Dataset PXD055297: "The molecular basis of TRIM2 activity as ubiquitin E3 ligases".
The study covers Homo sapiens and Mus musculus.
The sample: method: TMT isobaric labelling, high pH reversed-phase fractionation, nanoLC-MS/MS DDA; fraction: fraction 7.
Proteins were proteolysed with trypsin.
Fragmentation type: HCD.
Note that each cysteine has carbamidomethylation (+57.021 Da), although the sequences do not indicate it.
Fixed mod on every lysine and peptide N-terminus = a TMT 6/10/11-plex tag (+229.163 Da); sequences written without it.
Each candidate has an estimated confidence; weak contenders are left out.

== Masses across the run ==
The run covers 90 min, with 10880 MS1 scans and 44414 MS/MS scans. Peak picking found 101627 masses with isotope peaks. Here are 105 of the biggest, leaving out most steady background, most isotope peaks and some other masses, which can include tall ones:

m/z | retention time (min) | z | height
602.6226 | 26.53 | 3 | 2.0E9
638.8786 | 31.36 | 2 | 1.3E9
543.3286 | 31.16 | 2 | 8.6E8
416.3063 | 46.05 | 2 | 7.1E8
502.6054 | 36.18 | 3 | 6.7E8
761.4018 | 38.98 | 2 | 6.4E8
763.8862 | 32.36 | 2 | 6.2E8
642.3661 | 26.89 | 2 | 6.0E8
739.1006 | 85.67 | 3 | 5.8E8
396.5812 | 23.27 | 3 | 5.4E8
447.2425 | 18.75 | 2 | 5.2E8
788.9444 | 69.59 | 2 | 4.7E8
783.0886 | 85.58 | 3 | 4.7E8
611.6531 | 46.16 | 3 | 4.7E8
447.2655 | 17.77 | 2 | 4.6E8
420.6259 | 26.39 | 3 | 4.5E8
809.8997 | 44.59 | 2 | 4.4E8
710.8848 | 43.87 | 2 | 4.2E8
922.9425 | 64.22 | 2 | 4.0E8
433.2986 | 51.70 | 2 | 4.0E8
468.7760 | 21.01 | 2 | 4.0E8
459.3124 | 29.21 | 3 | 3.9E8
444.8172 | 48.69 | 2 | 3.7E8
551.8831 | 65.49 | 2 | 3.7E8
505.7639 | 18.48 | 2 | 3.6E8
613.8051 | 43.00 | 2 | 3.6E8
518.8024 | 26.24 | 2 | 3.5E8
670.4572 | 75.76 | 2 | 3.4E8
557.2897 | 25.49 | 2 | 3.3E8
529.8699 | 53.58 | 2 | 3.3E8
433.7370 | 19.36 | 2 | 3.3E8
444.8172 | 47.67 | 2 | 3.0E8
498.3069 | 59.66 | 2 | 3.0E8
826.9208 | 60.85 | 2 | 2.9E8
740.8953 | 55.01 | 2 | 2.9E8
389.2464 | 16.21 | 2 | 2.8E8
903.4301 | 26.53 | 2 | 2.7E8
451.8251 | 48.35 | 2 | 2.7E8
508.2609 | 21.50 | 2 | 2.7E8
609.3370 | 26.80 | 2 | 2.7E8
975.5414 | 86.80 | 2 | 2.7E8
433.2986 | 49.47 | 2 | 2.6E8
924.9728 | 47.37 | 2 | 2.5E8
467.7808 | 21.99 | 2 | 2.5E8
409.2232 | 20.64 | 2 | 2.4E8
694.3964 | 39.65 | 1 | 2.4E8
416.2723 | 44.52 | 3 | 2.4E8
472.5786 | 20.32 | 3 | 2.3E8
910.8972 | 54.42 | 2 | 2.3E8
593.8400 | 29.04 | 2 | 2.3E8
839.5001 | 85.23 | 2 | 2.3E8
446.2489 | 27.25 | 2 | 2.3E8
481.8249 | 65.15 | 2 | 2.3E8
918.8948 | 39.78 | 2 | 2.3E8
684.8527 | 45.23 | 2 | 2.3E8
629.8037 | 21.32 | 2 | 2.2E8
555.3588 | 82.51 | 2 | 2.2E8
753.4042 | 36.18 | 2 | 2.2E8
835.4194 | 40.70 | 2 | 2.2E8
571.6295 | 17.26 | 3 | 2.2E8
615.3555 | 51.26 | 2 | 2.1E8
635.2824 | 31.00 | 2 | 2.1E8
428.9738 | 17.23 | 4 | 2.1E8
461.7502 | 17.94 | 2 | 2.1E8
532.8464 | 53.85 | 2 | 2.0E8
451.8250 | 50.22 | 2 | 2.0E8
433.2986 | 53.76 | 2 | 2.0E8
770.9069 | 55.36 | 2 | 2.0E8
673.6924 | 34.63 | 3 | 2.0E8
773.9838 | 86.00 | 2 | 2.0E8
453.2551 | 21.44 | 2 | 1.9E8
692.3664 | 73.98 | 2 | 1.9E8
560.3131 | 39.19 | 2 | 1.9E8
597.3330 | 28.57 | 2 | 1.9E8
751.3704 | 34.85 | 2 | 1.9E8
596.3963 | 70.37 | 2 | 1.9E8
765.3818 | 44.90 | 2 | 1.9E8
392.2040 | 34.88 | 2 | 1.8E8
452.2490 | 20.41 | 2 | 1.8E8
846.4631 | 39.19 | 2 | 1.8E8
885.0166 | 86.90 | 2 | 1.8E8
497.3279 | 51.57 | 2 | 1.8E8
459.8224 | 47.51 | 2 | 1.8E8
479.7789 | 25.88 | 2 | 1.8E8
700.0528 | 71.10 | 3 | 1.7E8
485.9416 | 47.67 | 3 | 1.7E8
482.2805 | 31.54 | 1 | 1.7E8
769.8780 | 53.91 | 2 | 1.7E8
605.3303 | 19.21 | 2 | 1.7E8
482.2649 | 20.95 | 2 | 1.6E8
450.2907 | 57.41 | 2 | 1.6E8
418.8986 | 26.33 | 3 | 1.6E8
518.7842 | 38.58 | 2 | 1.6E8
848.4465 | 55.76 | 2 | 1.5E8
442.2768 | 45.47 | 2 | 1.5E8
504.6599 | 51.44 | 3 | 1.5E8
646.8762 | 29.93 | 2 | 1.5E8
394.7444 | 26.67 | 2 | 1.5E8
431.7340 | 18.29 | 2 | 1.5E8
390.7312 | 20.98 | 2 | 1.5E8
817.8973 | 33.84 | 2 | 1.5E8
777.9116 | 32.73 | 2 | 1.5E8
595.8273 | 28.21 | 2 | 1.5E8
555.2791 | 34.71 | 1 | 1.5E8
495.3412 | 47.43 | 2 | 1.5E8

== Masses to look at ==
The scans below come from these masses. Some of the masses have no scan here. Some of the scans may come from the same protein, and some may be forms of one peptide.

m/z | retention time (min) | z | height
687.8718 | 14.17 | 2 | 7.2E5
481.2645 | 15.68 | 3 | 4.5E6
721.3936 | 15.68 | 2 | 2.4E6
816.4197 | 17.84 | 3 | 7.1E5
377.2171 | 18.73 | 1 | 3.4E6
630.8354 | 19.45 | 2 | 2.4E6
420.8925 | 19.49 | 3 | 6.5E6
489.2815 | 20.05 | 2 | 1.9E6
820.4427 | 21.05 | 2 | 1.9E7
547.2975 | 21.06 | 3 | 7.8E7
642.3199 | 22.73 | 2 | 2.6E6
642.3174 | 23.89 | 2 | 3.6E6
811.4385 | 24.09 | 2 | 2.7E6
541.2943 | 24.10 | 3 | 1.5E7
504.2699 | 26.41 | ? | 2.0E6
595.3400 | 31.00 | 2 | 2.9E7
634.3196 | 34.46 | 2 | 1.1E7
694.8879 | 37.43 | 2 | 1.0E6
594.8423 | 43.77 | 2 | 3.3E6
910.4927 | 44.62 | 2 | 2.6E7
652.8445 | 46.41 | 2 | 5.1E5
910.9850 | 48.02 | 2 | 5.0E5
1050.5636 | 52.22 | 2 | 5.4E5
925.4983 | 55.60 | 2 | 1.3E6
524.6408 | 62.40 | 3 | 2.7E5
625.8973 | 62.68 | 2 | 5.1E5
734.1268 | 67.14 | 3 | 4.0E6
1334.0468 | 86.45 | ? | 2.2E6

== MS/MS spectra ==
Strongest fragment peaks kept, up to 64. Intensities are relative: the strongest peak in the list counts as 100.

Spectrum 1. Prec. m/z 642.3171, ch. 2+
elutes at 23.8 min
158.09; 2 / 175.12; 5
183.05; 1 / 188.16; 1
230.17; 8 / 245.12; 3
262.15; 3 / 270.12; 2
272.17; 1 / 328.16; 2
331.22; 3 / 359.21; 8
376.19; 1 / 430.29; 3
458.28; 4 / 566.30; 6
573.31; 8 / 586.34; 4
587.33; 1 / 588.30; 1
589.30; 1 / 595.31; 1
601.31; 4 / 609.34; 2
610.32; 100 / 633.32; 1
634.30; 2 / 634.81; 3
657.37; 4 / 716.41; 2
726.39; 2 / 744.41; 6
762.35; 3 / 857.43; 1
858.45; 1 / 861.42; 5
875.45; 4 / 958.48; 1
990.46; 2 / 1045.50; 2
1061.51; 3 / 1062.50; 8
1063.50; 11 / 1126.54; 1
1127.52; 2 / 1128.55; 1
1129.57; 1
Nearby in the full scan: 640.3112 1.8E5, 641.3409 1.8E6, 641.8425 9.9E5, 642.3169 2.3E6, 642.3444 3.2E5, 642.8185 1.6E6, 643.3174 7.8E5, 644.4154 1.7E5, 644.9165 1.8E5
Peaks accounted for:
175.12 → y1 +R
262.15 → y2 +S
359.21 → b1 +E
458.28 → b2 +V
586.34 → b3 +Q
657.37 → b4 +A
744.41 → b5 +S
875.45 → b6 +M
158.09 → y1-NH3
245.12 → y2-NH3
634.30 → y6-CH4SO
762.35 → y7-CH4SO
861.42 → y8-CH4SO
726.39 → b5-H2O
857.43 → b6-H2O
958.48 → b7-CH4SO
331.22 → a1
430.29 → a2
716.41 → a5
610.32 → prec-CH4SO^2
230.17 → intact tag
Rank 1: EVQASMM[Oxidation]SR
Est. probability: 0.98

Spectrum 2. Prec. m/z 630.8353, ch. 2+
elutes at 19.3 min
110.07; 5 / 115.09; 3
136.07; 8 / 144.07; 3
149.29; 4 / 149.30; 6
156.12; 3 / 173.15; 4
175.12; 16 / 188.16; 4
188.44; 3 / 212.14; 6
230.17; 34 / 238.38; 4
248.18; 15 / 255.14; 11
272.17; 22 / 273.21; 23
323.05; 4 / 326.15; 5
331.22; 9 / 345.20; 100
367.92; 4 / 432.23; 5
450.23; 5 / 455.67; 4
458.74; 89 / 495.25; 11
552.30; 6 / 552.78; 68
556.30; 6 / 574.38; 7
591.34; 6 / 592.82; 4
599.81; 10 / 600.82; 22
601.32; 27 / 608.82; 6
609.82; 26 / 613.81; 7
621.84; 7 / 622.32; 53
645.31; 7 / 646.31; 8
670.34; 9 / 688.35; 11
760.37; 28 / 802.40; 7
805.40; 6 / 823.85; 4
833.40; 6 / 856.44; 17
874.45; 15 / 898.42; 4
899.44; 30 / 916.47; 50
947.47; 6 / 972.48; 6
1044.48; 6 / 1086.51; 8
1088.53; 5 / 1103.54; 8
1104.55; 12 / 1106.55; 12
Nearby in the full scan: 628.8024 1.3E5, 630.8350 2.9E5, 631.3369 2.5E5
Peaks accounted for:
175.12 → y1 +R
272.17 → y2 +P
591.34 → y4 +YR
916.47 → y7 +PNN
458.74 → y7^2
345.20 → b1 +D
556.30 → b3 +PN
670.34 → b4 +N
833.40 → b5 +Y
495.25 → b6^2 +R
255.14 → y2-NH3
688.35 → y5-NH3
802.40 → y6-NH3
899.44 → y7-NH3
450.23 → y7-NH3^2
972.48 → b6-NH3
805.40 → a5
621.84 → prec-H2O^2
622.32 → prec-NH3^2
645.31 → internal-PNNYR
136.07 → immonium Y
230.17 → intact tag
Rank 1: DPNNYRPR
Est. probability: 0.95

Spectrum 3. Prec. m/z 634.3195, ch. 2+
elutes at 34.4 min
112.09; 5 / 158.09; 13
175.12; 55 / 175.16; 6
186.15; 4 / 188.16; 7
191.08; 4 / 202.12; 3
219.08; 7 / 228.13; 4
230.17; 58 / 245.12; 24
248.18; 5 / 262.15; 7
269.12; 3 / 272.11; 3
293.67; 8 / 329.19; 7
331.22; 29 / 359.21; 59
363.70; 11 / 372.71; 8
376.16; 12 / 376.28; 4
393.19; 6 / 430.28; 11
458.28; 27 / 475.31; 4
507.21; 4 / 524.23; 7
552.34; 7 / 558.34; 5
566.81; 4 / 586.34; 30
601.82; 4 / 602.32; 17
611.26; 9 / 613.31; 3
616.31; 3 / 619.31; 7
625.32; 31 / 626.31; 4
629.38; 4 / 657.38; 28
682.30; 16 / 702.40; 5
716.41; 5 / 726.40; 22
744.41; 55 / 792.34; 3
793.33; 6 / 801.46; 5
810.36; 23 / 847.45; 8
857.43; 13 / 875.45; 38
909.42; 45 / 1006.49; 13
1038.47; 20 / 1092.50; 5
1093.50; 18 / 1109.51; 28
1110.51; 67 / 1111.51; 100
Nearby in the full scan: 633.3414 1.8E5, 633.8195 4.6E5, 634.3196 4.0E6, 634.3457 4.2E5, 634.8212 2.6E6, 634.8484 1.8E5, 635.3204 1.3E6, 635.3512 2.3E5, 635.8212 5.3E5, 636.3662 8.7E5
Compared with scan 1, this peptide measures about 16.00 Da lighter. Recurring here: that scan's b1, b2, b3, b4, b5, b6, y1 and y2.
Peaks accounted for:
175.12 → y1 +R
262.15 → y2 +S
393.19 → y3 +M
524.23 → y4 +M
611.26 → y5 +S
682.30 → y6 +A
810.36 → y7 +Q
909.42 → y8 +V
359.21 → b1 +E
458.28 → b2 +V
586.34 → b3 +Q
657.38 → b4 +A
744.41 → b5 +S
875.45 → b6 +M
1006.49 → b7 +M
158.09 → y1-NH3
245.12 → y2-NH3
376.16 → y3-NH3
507.21 → y4-NH3
792.34 → y7-H2O
793.33 → y7-NH3
726.40 → b5-H2O
857.43 → b6-H2O
331.22 → a1
430.28 → a2
558.34 → a3
629.38 → a4
716.41 → a5
847.45 → a6
625.32 → prec-H2O^2
191.08 → internal-SM-CO
219.08 → internal-SM
228.13 → internal-VQ
112.09 → immonium R-NH3
230.17 → intact tag
Rank 1: EVQASMMSR
Est. probability: 0.99

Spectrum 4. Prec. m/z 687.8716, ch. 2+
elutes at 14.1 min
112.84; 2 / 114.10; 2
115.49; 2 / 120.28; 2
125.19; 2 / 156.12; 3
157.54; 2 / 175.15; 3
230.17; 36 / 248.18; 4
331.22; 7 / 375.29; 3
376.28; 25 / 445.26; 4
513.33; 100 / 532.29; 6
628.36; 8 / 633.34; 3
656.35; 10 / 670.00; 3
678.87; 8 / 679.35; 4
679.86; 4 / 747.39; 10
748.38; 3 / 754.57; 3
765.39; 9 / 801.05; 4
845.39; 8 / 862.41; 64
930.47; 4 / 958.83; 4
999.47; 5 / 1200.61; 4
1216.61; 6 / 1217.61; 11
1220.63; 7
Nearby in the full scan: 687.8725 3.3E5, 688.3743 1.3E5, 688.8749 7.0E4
Peaks accounted for:
376.28 → y1 +K
513.33 → y2 +H
628.36 → y3 +N[Deamidated]
930.47 → y6 +STN
331.22 → b1 +T
445.26 → b2 +N
532.29 → b3 +S
633.34 → b4 +T
747.39 → b5 +N
862.41 → b6 +N[Deamidated]
999.47 → b7 +H
845.39 → b6-NH3
678.87 → prec-H2O^2
679.35 → prec-NH3^2
230.17 → intact tag
Rank 1: TNSTNN[Deamidated]HK
Est. probability: 0.99

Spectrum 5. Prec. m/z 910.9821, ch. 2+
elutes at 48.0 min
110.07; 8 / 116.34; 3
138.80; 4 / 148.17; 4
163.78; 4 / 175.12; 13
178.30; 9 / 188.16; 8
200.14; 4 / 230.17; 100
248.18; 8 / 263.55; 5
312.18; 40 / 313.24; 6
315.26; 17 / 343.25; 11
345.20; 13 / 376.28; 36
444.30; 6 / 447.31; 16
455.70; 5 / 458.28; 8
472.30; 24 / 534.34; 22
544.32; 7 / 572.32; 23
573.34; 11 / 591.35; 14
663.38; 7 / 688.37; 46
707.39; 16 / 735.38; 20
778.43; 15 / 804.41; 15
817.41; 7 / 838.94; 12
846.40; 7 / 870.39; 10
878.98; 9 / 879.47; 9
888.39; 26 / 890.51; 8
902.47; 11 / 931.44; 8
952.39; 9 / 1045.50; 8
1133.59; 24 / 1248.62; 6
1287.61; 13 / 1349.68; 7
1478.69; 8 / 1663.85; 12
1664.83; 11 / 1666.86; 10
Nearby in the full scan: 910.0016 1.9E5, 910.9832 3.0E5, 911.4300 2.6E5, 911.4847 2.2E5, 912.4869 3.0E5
Peaks accounted for:
376.28 → y1 +K
447.31 → y2 +A
534.34 → y3 +S
663.38 → y4 +E
890.51 → y6 +NL
1133.59 → y8 +EN
1248.62 → y9 +N[Deamidated]
1349.68 → y10 +T
343.25 → b1 +I
472.30 → b2 +E
573.34 → b3 +T
688.37 → b4 +N[Deamidated]
817.41 → b5 +E
931.44 → b6 +N
1045.50 → b7 +N
1287.61 → b9 +LE
315.26 → a1
444.30 → a2
902.47 → prec-NH3^2
230.17 → intact tag
Rank 1: IETN[Deamidated]ENNLESAK
Est. probability: 0.99

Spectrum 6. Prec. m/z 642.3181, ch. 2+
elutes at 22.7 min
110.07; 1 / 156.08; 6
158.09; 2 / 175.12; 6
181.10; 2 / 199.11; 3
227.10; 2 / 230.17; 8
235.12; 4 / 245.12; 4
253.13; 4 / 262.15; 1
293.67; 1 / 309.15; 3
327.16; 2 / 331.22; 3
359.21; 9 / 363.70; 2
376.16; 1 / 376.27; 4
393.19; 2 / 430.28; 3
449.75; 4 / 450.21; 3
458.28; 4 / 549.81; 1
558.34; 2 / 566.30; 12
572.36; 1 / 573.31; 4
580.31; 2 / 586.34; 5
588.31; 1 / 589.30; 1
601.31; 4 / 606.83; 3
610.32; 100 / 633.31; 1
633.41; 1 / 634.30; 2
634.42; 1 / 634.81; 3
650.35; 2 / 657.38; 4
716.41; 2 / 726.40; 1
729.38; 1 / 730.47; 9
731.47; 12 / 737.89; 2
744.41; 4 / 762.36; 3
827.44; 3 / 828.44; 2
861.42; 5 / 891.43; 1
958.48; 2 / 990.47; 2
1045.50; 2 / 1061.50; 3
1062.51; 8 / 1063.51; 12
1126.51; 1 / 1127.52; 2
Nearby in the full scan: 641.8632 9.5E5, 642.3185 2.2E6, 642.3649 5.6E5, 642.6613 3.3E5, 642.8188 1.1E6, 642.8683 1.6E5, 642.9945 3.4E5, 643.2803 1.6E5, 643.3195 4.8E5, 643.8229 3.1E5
The same precursor as scan 1. A modification may sit on another residue here, which would move the fragments between the two sites. Recurring here: scan 1's b1, b2, b3, b4, b5, y1 and y2.
Peaks accounted for:
175.12 → y1 +R
262.15 → y2 +S
393.19 → y3 +M
359.21 → b1 +E
458.28 → b2 +V
586.34 → b3 +Q
657.38 → b4 +A
744.41 → b5 +S
891.43 → b6 +M[Oxidation]
158.09 → y1-NH3
245.12 → y2-NH3
376.16 → y3-NH3
634.30 → y6-CH4SO
762.36 → y7-CH4SO
861.42 → y8-CH4SO
726.40 → b5-H2O
827.44 → b6-CH4SO
958.48 → b7-CH4SO
331.22 → a1
430.28 → a2
558.34 → a3
716.41 → a5
610.32 → prec-CH4SO^2
633.31 → prec-H2O^2
230.17 → intact tag
Rank 1: EVQASM[Oxidation]MSR
Est. probability: 0.99

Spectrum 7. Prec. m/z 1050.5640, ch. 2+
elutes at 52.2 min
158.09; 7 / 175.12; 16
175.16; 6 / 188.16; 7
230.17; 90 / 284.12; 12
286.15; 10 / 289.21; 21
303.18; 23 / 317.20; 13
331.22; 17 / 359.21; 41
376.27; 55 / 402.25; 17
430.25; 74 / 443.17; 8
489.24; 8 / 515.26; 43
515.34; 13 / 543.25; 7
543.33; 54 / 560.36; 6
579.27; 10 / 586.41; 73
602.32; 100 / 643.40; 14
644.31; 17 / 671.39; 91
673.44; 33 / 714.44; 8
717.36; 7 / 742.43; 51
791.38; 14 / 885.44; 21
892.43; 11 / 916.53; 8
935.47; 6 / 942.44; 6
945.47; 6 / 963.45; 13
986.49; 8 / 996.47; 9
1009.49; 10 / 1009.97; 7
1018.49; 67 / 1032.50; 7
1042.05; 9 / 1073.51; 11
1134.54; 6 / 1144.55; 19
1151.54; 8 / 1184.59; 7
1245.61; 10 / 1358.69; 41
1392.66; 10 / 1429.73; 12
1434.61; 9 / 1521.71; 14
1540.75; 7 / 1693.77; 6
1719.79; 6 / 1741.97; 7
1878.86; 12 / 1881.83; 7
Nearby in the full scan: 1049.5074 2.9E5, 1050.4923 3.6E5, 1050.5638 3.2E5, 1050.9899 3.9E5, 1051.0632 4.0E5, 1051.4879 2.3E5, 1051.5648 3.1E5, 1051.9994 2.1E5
Peaks accounted for:
376.27 → y1 +K
586.41 → y3 +PL
673.44 → y4 +S
916.53 → y6 +NE
1358.69 → y10
1429.73 → y11 +A
359.21 → b1 +E
430.25 → b2 +A
543.33 → b3 +I
671.39 → b4 +Q
742.43 → b5 +A
1184.59 → b9
331.22 → a1
402.25 → a2
515.34 → a3
643.40 → a4
714.44 → a5
1042.05 → prec-NH3^2
443.17 → internal-PSEE
230.17 → intact tag
Rank 1: EAIQAPSEENESPLK
Est. probability: 0.99
Likely interfering peptide: SM[Oxidation]DEFTASTPADLGEAGR/2 at m/z 1050.49, with y1 175.12, y3 303.18, y5 489.24, b3 579.27, y6 602.32, y9 885.44, y10 986.49, y11 1073.51, y12 1144.55, y13 1245.61, y15 1521.71

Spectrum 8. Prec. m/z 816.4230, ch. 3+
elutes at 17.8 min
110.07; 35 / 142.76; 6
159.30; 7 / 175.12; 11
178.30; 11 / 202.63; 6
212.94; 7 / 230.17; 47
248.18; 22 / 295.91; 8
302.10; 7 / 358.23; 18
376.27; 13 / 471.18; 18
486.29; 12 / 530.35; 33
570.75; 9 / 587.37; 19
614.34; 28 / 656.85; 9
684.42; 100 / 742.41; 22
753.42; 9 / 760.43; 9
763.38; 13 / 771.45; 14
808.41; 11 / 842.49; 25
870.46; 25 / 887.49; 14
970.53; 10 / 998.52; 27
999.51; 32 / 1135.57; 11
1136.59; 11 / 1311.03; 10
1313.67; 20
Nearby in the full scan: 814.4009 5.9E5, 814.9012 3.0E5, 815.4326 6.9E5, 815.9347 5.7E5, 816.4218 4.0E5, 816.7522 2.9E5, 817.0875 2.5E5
Peaks accounted for:
376.27 → y1 +K
530.35 → y3 +PG
587.37 → y4 +G
684.42 → y5 +P
771.45 → y6 +S
842.49 → y7 +A
358.23 → b1 +Q
486.29 → b2 +Q
614.34 → b3 +Q
742.41 → b4 +Q
870.46 → b5 +Q
998.52 → b6 +Q
1135.57 → b7 +H
471.18 → internal-PGGSGD
110.07 → immonium H
230.17 → intact tag
999.51 → b6+i
1136.59 → b7+i
Rank 1: QQQQQQHPGGSGDASPGPGK
Est. probability: 0.90

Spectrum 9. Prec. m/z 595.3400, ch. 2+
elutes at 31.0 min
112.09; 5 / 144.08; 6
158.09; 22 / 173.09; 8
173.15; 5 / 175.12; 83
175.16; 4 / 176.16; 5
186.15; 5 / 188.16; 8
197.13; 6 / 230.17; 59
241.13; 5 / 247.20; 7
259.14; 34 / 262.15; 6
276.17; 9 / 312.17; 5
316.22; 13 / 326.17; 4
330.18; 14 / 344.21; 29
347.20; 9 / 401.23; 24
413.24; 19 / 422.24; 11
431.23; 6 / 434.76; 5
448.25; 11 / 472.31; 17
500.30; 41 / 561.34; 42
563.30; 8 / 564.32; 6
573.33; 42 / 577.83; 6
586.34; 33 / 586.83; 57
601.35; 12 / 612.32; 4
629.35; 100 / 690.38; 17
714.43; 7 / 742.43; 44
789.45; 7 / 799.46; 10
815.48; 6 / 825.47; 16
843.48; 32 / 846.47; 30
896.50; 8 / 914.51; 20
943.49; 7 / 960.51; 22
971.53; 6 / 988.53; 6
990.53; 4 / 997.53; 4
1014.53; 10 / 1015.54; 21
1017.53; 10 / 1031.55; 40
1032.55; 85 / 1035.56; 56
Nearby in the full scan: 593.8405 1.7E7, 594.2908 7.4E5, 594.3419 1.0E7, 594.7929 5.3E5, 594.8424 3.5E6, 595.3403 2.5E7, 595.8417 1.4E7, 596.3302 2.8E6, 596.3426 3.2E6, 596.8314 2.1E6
Peaks accounted for:
175.12 → y1 +R
276.17 → y2 +T
347.20 → y3 +A
448.25 → y4 +T
561.34 → y5 +L
690.38 → y6 +E
789.45 → y7 +V
846.47 → y8 +G
344.21 → b1 +N
401.23 → b2 +G
500.30 → b3 +V
629.35 → b4 +E
742.43 → b5 +L
843.48 → b6 +T
914.51 → b7 +A
158.09 → y1-NH3
259.14 → y2-NH3
330.18 → y3-NH3
431.23 → y4-NH3
612.32 → b4-NH3
825.47 → b6-H2O
896.50 → b7-H2O
316.22 → a1
472.31 → a3
601.35 → a4
714.43 → a5
815.48 → a6
586.34 → prec-H2O^2
586.83 → prec-NH3^2
173.09 → internal-TA
112.09 → immonium R-NH3
230.17 → intact tag
Rank 1: NGVELTATR
Est. probability: 0.99

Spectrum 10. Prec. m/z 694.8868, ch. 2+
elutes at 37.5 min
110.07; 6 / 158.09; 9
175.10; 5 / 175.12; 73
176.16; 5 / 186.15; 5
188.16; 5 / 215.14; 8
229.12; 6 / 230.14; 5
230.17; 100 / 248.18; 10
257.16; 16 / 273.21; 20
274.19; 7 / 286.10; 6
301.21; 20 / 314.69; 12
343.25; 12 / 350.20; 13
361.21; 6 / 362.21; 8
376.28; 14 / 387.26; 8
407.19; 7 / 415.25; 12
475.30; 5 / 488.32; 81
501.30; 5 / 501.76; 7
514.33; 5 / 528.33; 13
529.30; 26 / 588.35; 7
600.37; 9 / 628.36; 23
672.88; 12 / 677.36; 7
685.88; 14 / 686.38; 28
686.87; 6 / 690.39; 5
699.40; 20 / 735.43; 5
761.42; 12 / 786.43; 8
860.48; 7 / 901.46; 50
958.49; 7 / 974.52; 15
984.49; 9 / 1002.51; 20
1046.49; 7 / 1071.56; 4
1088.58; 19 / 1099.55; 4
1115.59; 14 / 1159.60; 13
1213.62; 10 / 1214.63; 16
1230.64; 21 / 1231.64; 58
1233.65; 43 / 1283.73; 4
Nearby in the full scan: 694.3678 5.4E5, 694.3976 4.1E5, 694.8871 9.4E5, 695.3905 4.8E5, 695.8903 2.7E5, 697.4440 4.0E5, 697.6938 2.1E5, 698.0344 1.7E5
Peaks accounted for:
175.12 → y1 +R
274.19 → y2 +V
488.32 → y4 +TL
690.39 → y6 +SD
761.42 → y7 +A
860.48 → y8 +V
974.52 → y9 +N
1088.58 → y10 +N
301.21 → b1 +A
415.25 → b2 +N
529.30 → b3 +N
628.36 → b4 +V
699.40 → b5 +A
786.43 → b6 +S
901.46 → b7 +D
1002.51 → b8 +T
1115.59 → b9 +L
158.09 → y1-NH3
257.16 → y2-NH3
984.49 → b8-H2O
273.21 → a1
387.26 → a2
501.30 → a3
600.37 → a4
685.88 → prec-H2O^2
686.38 → prec-NH3^2
215.14 → internal-TL
230.17 → intact tag
Rank 1: ANNVASDTLVR
Est. probability: 0.99

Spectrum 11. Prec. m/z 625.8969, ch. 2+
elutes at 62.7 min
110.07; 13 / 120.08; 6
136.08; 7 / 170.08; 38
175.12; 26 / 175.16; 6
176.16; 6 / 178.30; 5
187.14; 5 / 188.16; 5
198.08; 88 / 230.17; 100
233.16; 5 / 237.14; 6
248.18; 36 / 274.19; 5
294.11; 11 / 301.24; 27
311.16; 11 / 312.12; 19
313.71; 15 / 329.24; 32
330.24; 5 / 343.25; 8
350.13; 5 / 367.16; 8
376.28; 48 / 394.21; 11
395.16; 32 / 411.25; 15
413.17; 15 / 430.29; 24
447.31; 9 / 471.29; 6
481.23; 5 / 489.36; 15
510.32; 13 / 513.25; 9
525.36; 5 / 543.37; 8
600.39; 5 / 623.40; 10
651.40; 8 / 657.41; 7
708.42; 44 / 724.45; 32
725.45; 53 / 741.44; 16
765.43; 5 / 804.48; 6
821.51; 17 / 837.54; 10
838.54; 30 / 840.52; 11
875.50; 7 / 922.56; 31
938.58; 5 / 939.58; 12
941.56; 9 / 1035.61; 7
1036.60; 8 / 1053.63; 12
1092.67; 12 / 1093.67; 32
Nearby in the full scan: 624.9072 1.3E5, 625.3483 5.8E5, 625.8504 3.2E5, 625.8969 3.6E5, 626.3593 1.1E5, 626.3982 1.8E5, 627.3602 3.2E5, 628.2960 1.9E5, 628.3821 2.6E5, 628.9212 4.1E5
Peaks accounted for:
376.28 → y1 +K
447.31 → y2 +A
651.40 → y4 +GF
708.42 → y5 +G
821.51 → y6 +I
922.56 → y7 +T
329.24 → b1 +V
430.29 → b2 +T
543.37 → b3 +I
600.39 → b4 +G
657.41 → b5 +G
804.48 → b6 +F
525.36 → b3-H2O
301.24 → a1
120.08 → immonium F
230.17 → intact tag
Rank 1: VTIGGFAK
Est. probability: 0.99

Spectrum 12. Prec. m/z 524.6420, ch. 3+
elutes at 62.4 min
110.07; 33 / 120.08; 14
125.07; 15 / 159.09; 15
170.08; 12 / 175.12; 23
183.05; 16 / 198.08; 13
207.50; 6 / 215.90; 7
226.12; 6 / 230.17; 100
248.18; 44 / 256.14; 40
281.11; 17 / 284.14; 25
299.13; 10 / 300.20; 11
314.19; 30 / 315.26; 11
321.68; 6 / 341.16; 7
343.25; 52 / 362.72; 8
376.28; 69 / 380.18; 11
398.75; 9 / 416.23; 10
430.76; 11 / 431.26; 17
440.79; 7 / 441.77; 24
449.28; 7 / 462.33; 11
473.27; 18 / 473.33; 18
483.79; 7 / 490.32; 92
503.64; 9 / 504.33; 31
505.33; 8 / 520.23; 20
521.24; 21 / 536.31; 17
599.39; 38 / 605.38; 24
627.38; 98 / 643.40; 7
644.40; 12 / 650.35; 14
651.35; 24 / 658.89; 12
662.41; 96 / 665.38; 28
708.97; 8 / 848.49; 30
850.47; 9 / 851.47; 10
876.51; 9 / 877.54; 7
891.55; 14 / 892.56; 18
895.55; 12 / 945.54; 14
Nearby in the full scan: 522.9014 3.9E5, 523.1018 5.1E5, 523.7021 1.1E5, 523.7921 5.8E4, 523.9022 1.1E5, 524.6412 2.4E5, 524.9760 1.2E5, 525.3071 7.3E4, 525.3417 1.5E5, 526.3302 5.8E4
Peaks accounted for:
376.28 → y1 +K
504.33 → y2 +Q
605.38 → y3 +T
662.41 → y4 +G
848.49 → y5 +W
945.54 → y6 +P
473.27 → y6^2
343.25 → b1 +L
490.32 → b2 +F
627.38 → b3 +H
314.19 → b3^2
362.72 → b4^2 +P
644.40 → y4-H2O
416.23 → y5-NH3^2
315.26 → a1
462.33 → a2
599.39 → a3
256.14 → internal-PW-CO
284.14 → internal-PW
341.16 → internal-PWG
110.07 → immonium H
120.08 → immonium F
159.09 → immonium W
230.17 → intact tag
Rank 1: LFHPWGTQK
Est. probability: 0.99

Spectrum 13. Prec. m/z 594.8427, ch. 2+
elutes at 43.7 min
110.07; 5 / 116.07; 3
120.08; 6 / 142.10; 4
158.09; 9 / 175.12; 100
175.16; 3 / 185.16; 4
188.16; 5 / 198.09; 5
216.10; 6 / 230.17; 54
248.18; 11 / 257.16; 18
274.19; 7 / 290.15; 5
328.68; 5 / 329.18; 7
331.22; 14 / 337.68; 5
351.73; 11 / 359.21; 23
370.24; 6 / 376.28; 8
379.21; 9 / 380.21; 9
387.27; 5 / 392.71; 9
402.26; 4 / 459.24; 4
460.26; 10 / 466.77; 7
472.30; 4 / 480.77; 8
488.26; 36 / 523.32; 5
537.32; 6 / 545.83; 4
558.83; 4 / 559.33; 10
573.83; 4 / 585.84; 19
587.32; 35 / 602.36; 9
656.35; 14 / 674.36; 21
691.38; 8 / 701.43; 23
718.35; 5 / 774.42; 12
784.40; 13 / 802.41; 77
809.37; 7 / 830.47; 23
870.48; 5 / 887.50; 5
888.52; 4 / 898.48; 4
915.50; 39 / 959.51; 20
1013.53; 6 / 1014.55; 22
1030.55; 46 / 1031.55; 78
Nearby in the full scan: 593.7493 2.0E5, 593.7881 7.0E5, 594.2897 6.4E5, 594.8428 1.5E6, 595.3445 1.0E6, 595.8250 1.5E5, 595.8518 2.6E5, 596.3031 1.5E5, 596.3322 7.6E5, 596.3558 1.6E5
Peaks accounted for:
175.12 → y1 +R
274.19 → y2 +V
387.27 → y3 +L
602.36 → y5 +SQ
701.43 → y6 +V
830.47 → y7 +E
359.21 → b1 +E
488.26 → b2 +E
587.32 → b3 +V
674.36 → b4 +S
802.41 → b5 +Q
915.50 → b6 +L
158.09 → y1-NH3
257.16 → y2-NH3
370.24 → y3-NH3
656.35 → b4-H2O
784.40 → b5-H2O
898.48 → b6-NH3
331.22 → a1
460.26 → a2
559.33 → a3
774.42 → a5
887.50 → a6
585.84 → prec-H2O^2
198.09 → internal-SQ-H2O
216.10 → internal-SQ
329.18 → internal-SQL
230.17 → intact tag
Rank 1: EEVSQLVR
Est. probability: 0.99

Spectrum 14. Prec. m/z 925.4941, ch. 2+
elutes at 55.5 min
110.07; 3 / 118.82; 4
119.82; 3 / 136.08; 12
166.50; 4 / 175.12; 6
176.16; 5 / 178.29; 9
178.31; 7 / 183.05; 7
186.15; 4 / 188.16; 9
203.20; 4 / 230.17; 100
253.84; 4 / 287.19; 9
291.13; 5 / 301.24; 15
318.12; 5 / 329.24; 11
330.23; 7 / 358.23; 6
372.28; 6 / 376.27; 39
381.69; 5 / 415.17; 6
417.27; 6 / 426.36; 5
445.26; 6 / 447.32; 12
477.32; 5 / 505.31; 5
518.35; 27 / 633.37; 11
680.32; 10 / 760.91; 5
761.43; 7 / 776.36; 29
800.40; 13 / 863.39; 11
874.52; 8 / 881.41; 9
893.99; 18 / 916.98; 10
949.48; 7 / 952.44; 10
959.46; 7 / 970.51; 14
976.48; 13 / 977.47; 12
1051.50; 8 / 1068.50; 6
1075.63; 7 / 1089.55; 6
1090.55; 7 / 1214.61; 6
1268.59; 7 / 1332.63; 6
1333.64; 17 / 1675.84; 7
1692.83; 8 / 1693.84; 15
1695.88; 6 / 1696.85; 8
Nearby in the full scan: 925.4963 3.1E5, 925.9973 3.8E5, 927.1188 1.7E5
Peaks accounted for:
376.27 → y1 +K
447.32 → y2 +A
518.35 → y3 +A
633.37 → y4 +D
761.43 → y5 +Q
874.52 → y6 +L
287.19 → b1 +G
358.23 → b2 +A
445.26 → b3 +S
776.36 → b6 +SED
863.39 → b7 +S
976.48 → b8 +L
1089.55 → b9 +L
1332.63 → b11 +QD
330.23 → a2
417.27 → a3
916.98 → prec-NH3^2
230.17 → intact tag
1090.55 → b9+i
Rank 1: GASSEDSLLQDAAK
Est. probability: 0.99

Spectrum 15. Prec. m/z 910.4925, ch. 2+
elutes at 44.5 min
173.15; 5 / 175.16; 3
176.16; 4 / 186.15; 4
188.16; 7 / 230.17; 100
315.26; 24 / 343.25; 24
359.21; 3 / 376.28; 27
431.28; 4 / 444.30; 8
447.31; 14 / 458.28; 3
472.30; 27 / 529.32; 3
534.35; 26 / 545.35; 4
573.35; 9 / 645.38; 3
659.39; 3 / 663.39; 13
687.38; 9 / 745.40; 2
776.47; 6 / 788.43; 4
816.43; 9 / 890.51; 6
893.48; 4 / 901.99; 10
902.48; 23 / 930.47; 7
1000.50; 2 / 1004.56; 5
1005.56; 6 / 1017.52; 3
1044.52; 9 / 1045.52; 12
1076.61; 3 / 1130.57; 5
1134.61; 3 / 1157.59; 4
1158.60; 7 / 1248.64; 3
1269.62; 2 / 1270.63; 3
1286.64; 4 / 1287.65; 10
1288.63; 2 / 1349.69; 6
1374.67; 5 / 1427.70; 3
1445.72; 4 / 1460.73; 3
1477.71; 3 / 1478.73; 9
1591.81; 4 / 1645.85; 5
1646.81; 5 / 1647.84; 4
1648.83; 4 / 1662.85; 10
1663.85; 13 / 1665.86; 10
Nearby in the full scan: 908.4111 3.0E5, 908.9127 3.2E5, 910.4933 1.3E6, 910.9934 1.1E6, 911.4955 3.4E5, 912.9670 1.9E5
Against scan 5, this peptide measures about 0.98 Da lighter. Shared peaks include scan 5's b1, b2, b3, y1, y2, y3, y4 and y6. Shifted by that mass: that scan's b4 to 687.38, b5 to 816.43, b6 to 930.47, b7 to 1044.52, b9 to 1286.64.
Peaks accounted for:
376.28 → y1 +K
447.31 → y2 +A
534.35 → y3 +S
663.39 → y4 +E
776.47 → y5 +L
890.51 → y6 +N
1004.56 → y7 +N
343.25 → b1 +I
472.30 → b2 +E
573.35 → b3 +T
687.38 → b4 +N
816.43 → b5 +E
930.47 → b6 +N
1044.52 → b7 +N
1157.59 → b8 +L
1286.64 → b9 +E
645.38 → y4-H2O
1269.62 → b9-NH3
1427.70 → b11-NH3
315.26 → a1
444.30 → a2
545.35 → a3
659.39 → a4
788.43 → a5
902.48 → a6
901.99 → prec-NH3^2
230.17 → intact tag
1005.56 → y7+i
1045.52 → b7+i
1270.63 → b9-NH3+i
Rank 1: IETNENNLESAK
Est. probability: 0.99

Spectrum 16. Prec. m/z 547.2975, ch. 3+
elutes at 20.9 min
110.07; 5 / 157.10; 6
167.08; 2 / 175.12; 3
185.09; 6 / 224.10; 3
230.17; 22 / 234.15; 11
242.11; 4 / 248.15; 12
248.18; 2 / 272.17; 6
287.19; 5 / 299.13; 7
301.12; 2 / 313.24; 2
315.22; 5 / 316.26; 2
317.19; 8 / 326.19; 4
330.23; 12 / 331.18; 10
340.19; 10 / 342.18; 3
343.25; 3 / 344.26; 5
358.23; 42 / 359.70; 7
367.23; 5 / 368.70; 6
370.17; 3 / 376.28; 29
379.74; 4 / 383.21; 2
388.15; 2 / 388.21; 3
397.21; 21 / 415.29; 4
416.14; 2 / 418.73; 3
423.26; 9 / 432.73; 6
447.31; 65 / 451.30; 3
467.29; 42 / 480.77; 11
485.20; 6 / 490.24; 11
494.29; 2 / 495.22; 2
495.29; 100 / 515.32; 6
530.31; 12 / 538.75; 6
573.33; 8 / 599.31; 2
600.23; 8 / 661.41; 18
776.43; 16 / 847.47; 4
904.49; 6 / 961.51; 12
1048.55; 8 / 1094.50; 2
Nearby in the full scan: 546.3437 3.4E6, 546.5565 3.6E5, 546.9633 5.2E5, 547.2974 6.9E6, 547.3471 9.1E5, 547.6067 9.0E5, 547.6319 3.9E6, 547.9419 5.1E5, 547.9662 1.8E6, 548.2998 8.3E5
Peaks accounted for:
376.28 → y1 +K
447.31 → y2 +A
661.41 → y4 +DV
776.43 → y5 +D
847.47 → y6 +A
904.49 → y7 +G
961.51 → y8 +G
1048.55 → y9 +S
287.19 → b1 +G
358.23 → b2 +A
495.29 → b3 +H
248.15 → b3^2
340.19 → b5^2 +PS
368.70 → b6^2 +G
397.21 → b7^2 +G
432.73 → b8^2 +A
490.24 → b9^2 +D
1094.50 → b10 +D
331.18 → b5-H2O^2
359.70 → b6-H2O^2
388.21 → b7-H2O^2
538.75 → b10-H2O^2
330.23 → a2
467.29 → a3
157.10 → internal-PS-CO
167.08 → internal-PS-H2O
185.09 → internal-PS
224.10 → internal-PSG-H2O
242.11 → internal-PSG
299.13 → internal-PSGG
301.12 → internal-GGAD
370.17 → internal-PSGGA
485.20 → internal-PSGGAD
110.07 → immonium H
230.17 → intact tag
Rank 1: GAHPSGGADDVAK
Est. probability: 0.99

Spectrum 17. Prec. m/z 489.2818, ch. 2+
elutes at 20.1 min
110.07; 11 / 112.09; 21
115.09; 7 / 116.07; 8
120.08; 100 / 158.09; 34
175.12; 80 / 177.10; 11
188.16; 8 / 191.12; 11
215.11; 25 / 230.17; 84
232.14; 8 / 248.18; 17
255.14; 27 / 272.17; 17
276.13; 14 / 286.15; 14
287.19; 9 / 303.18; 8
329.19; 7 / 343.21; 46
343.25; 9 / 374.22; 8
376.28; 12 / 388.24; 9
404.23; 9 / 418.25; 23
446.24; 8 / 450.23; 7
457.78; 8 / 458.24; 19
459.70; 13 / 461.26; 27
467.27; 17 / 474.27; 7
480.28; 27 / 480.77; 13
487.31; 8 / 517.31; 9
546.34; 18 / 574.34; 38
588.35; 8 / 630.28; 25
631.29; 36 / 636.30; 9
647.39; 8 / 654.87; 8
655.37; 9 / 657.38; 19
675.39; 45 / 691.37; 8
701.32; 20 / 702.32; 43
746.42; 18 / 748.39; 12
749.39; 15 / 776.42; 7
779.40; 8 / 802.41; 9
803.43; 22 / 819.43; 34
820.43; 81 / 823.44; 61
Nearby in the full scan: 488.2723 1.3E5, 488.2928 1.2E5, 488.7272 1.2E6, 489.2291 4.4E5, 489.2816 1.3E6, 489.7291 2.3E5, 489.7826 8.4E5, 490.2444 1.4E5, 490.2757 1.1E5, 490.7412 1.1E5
Peaks accounted for:
175.12 → y1 +R
232.14 → y2 +G
303.18 → y3 +A
404.23 → y4 +T
517.31 → y5 +L
691.37 → y7 +SS
287.19 → b1 +G
374.22 → b2 +S
461.26 → b3 +S
574.34 → b4 +L
675.39 → b5 +T
746.42 → b6 +A
158.09 → y1-NH3
215.11 → y2-NH3
286.15 → y3-NH3
657.38 → b5-H2O
546.34 → a4
647.39 → a5
480.28 → prec-H2O^2
480.77 → prec-NH3^2
112.09 → immonium R-NH3
230.17 → intact tag
Rank 1: GSSLTAGR
Est. probability: 0.99

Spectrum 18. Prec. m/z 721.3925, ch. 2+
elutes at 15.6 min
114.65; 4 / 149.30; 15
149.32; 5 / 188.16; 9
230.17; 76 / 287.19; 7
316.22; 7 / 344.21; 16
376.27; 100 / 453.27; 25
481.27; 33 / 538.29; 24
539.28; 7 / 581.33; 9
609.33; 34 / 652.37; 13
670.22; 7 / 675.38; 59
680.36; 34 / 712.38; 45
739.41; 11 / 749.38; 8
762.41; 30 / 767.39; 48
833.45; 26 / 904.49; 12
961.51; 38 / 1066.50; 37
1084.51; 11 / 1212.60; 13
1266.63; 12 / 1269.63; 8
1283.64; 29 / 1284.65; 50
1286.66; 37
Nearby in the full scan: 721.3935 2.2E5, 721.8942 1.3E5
Peaks accounted for:
376.27 → y1 +K
675.38 → y4 +PSD
762.41 → y5 +S
833.45 → y6 +A
904.49 → y7 +A
961.51 → y8 +G
287.19 → b1 +G
344.21 → b2 +G
481.27 → b3 +H
538.29 → b4 +G
609.33 → b5 +A
680.36 → b6 +A
767.39 → b7 +S
1066.50 → b10 +PSD
749.38 → b7-H2O
316.22 → a2
453.27 → a3
581.33 → a5
712.38 → prec-H2O^2
230.17 → intact tag
Rank 1: GGHGAASPSDK
Est. probability: 0.99

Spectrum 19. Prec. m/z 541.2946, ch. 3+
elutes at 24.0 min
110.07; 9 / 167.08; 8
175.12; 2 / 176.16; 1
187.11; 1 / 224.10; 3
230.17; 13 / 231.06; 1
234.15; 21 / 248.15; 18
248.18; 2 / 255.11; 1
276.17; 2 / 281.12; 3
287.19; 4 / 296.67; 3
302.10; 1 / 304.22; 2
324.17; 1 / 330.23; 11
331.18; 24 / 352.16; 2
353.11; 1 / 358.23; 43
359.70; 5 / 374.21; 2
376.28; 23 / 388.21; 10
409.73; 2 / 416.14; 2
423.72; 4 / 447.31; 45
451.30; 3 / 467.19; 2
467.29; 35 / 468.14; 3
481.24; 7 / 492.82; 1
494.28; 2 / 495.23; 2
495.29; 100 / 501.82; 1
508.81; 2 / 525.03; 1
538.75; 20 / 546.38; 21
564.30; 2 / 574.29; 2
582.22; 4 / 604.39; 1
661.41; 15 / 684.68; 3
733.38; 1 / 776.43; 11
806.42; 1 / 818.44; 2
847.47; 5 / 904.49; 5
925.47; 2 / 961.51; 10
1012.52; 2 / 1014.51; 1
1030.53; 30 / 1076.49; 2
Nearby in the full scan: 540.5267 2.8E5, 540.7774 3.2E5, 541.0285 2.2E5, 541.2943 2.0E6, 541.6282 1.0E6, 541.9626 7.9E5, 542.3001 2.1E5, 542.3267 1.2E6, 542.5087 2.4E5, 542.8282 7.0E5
Relative to scan 16, this peptide measures about 18.01 Da lighter. The peaks in common include that scan's b3^2, y1, y2, y4, y5, y6, y7 and y8. Shifted by that mass, divided by the ion's charge: scan 16's b5^2 to 331.18, b6^2 to 359.70, b7^2 to 388.21, b8^2 to 423.72, b9^2 to 481.24.
Peaks accounted for:
376.28 → y1 +K
447.31 → y2 +A
546.38 → y3 +V
661.41 → y4 +D
776.43 → y5 +D
847.47 → y6 +A
904.49 → y7 +G
961.51 → y8 +G
1030.53 → y9 +S[Dehydrated]
564.30 → y10^2 +P
287.19 → b1 +G
358.23 → b2 +A
495.29 → b3 +H
248.15 → b3^2
296.67 → b4^2 +P
331.18 → b5^2 +S[Dehydrated]
359.70 → b6^2 +G
388.21 → b7^2 +G
423.72 → b8^2 +A
481.24 → b9^2 +D
1076.49 → b10 +D
538.75 → b10^2
1012.52 → y9-H2O
330.23 → a2
467.29 → a3
167.08 → internal-PS[Dehydrated]
224.10 → internal-PS[Dehydrated]G
231.06 → internal-DD
255.11 → internal-S[Dehydrated]GGA
281.12 → internal-PS[Dehydrated]GG
302.10 → internal-ADD
352.16 → internal-PS[Dehydrated]GGA
467.19 → internal-PS[Dehydrated]GGAD
110.07 → immonium H
230.17 → intact tag
Rank 1: GAHPS[Dehydrated]GGADDVAK
Est. probability: 0.90

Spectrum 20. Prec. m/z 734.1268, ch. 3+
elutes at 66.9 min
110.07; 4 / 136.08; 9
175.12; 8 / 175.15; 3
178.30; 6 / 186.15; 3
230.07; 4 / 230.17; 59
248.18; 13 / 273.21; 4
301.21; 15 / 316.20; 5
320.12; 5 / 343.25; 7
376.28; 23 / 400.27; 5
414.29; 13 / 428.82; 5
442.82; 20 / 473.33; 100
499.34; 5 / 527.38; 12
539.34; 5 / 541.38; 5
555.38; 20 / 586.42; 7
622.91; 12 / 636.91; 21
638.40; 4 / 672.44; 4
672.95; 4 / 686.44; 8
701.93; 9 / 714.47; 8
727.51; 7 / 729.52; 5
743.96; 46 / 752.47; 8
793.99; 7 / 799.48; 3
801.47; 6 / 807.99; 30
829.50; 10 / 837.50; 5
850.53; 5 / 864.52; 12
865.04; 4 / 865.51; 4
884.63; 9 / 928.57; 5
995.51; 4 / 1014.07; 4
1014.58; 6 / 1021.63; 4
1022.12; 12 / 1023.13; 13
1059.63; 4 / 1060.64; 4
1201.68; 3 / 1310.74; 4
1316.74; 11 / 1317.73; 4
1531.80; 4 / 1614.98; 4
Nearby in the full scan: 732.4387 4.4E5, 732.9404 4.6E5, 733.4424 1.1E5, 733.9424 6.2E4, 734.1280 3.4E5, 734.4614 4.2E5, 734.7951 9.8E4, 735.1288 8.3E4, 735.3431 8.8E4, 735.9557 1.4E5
Peaks accounted for:
376.28 → y1 +K
473.33 → y2 +P
586.42 → y3 +I
714.47 → y4 +Q
829.50 → y5 +D
928.57 → y6 +V
1316.74 → y9 +PQY
837.50 → y10^2 +K
301.21 → b1 +A
414.29 → b2 +I
527.38 → b3 +I
884.63 → b4 +K
442.82 → b4^2
555.38 → b6^2 +PQ
636.91 → b7^2 +Y
686.44 → b8^2 +V
743.96 → b9^2 +D
807.99 → b10^2 +Q
864.52 → b11^2 +I
1201.68 → y8-H2O
799.48 → b10-NH3^2
273.21 → a1
136.08 → immonium Y
230.17 → intact tag
Rank 1: AIIKPQYVDQIPK
Est. probability: 0.99

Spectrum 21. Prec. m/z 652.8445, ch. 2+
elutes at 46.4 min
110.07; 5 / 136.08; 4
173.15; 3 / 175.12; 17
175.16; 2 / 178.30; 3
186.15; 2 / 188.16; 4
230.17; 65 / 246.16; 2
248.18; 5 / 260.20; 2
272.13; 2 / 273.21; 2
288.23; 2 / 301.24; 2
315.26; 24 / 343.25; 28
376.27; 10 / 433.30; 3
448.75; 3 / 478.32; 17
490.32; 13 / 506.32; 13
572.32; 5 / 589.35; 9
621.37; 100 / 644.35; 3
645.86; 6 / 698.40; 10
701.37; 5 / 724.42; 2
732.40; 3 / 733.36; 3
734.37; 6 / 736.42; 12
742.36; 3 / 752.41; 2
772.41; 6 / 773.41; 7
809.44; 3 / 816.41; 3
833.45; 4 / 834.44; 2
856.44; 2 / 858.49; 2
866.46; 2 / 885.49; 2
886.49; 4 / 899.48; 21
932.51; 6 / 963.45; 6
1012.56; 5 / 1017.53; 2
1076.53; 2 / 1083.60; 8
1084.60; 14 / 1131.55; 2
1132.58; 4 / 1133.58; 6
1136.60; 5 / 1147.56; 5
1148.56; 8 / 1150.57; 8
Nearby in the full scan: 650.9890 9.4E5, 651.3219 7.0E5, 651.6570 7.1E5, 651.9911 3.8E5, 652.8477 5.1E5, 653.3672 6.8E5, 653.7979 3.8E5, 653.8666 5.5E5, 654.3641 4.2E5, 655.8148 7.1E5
Peaks accounted for:
175.12 → y1 +R
733.36 → y6
343.25 → b1 +L
572.32 → b3 +ND
701.37 → b4 +E
772.41 → b5 +A
885.49 → b6 +I
272.13 → y2-NH3
315.26 → a1
230.17 → intact tag
Rank 1: LNDEAIMNR
Est. probability: 0.75

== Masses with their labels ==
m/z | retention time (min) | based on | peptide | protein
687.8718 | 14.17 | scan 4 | TNSTNN[Deamidated]HK | Nptn
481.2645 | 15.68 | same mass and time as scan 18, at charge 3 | GGHGAASPSDK | Ckap4
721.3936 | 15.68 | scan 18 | GGHGAASPSDK | Ckap4
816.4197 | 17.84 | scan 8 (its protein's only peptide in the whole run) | QQQQQQHPGGSGDASPGPGK | Ube2ql1 (rests on one peptide)
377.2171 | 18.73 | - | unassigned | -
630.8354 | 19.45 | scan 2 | DPNNYRPR | Abce1
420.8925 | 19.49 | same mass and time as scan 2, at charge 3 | DPNNYRPR | Abce1
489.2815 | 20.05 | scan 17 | GSSLTAGR | Znf592
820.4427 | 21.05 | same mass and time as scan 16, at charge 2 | GAHPSGGADDVAK | Ckap4
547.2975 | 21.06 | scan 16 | GAHPSGGADDVAK | Ckap4
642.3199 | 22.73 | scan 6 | EVQASM[Oxidation]MSR | Ckap4
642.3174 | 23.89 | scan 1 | EVQASMM[Oxidation]SR | Ckap4
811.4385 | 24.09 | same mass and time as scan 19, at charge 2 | GAHPS[Dehydrated]GGADDVAK | Ckap4
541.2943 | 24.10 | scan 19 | GAHPS[Dehydrated]GGADDVAK | Ckap4
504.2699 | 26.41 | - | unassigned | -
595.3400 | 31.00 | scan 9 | NGVELTATR | Nptn
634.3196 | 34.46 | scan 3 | EVQASMMSR | Ckap4
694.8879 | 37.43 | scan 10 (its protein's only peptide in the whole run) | ANNVASDTLVR | Nbn (rests on one peptide)
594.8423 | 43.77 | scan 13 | EEVSQLVR | Trim46
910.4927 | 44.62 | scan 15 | IETNENNLESAK | Ckap4
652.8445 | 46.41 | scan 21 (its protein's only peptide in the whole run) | LNDEAIMNR (uncertain) | Itga9, if the peptide is right (rests on one peptide)
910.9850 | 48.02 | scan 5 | IETN[Deamidated]ENNLESAK | Ckap4
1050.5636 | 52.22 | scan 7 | EAIQAPSEENESPLK | Znf592
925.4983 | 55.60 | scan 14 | GASSEDSLLQDAAK | Uchl1
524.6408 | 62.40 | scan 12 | LFHPWGTQK | Trim46
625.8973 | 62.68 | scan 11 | VTIGGFAK | Trim46
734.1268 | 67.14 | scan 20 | AIIKPQYVDQIPK | Abce1
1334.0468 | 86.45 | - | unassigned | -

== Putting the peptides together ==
- Scans 1, 3, 5, 6, 15, 16, 18 and 19: 4 peptides of Cytoskeleton-associated protein 4 (Ckap4, Q8BMK4). These scans cover residues 11-34, 275-283 and 540-551 of its 575 residues.
- Scans 2 and 20: 2 peptides of ATP-binding cassette sub-family E member 1 (Abce1, P61222). These scans cover residues 166-178 and 569-576 of its 599 residues.
- Scans 4 and 9: 2 peptides of Neuroplastin (Nptn, P97300). These scans cover residues 186-194 and 380-387 of its 397 residues.
- Scans 7 and 17: 2 peptides of Zinc finger protein 592 (Znf592, Q8BHZ4). These scans cover residues 28-42 and 955-962 of its 1262 residues.
- Scans 11, 12 and 13: 3 peptides of Tripartite motif-containing protein 46 (Trim46, Q7TNM2). These scans cover residues 200-208, 311-318 and 750-757 of its 759 residues.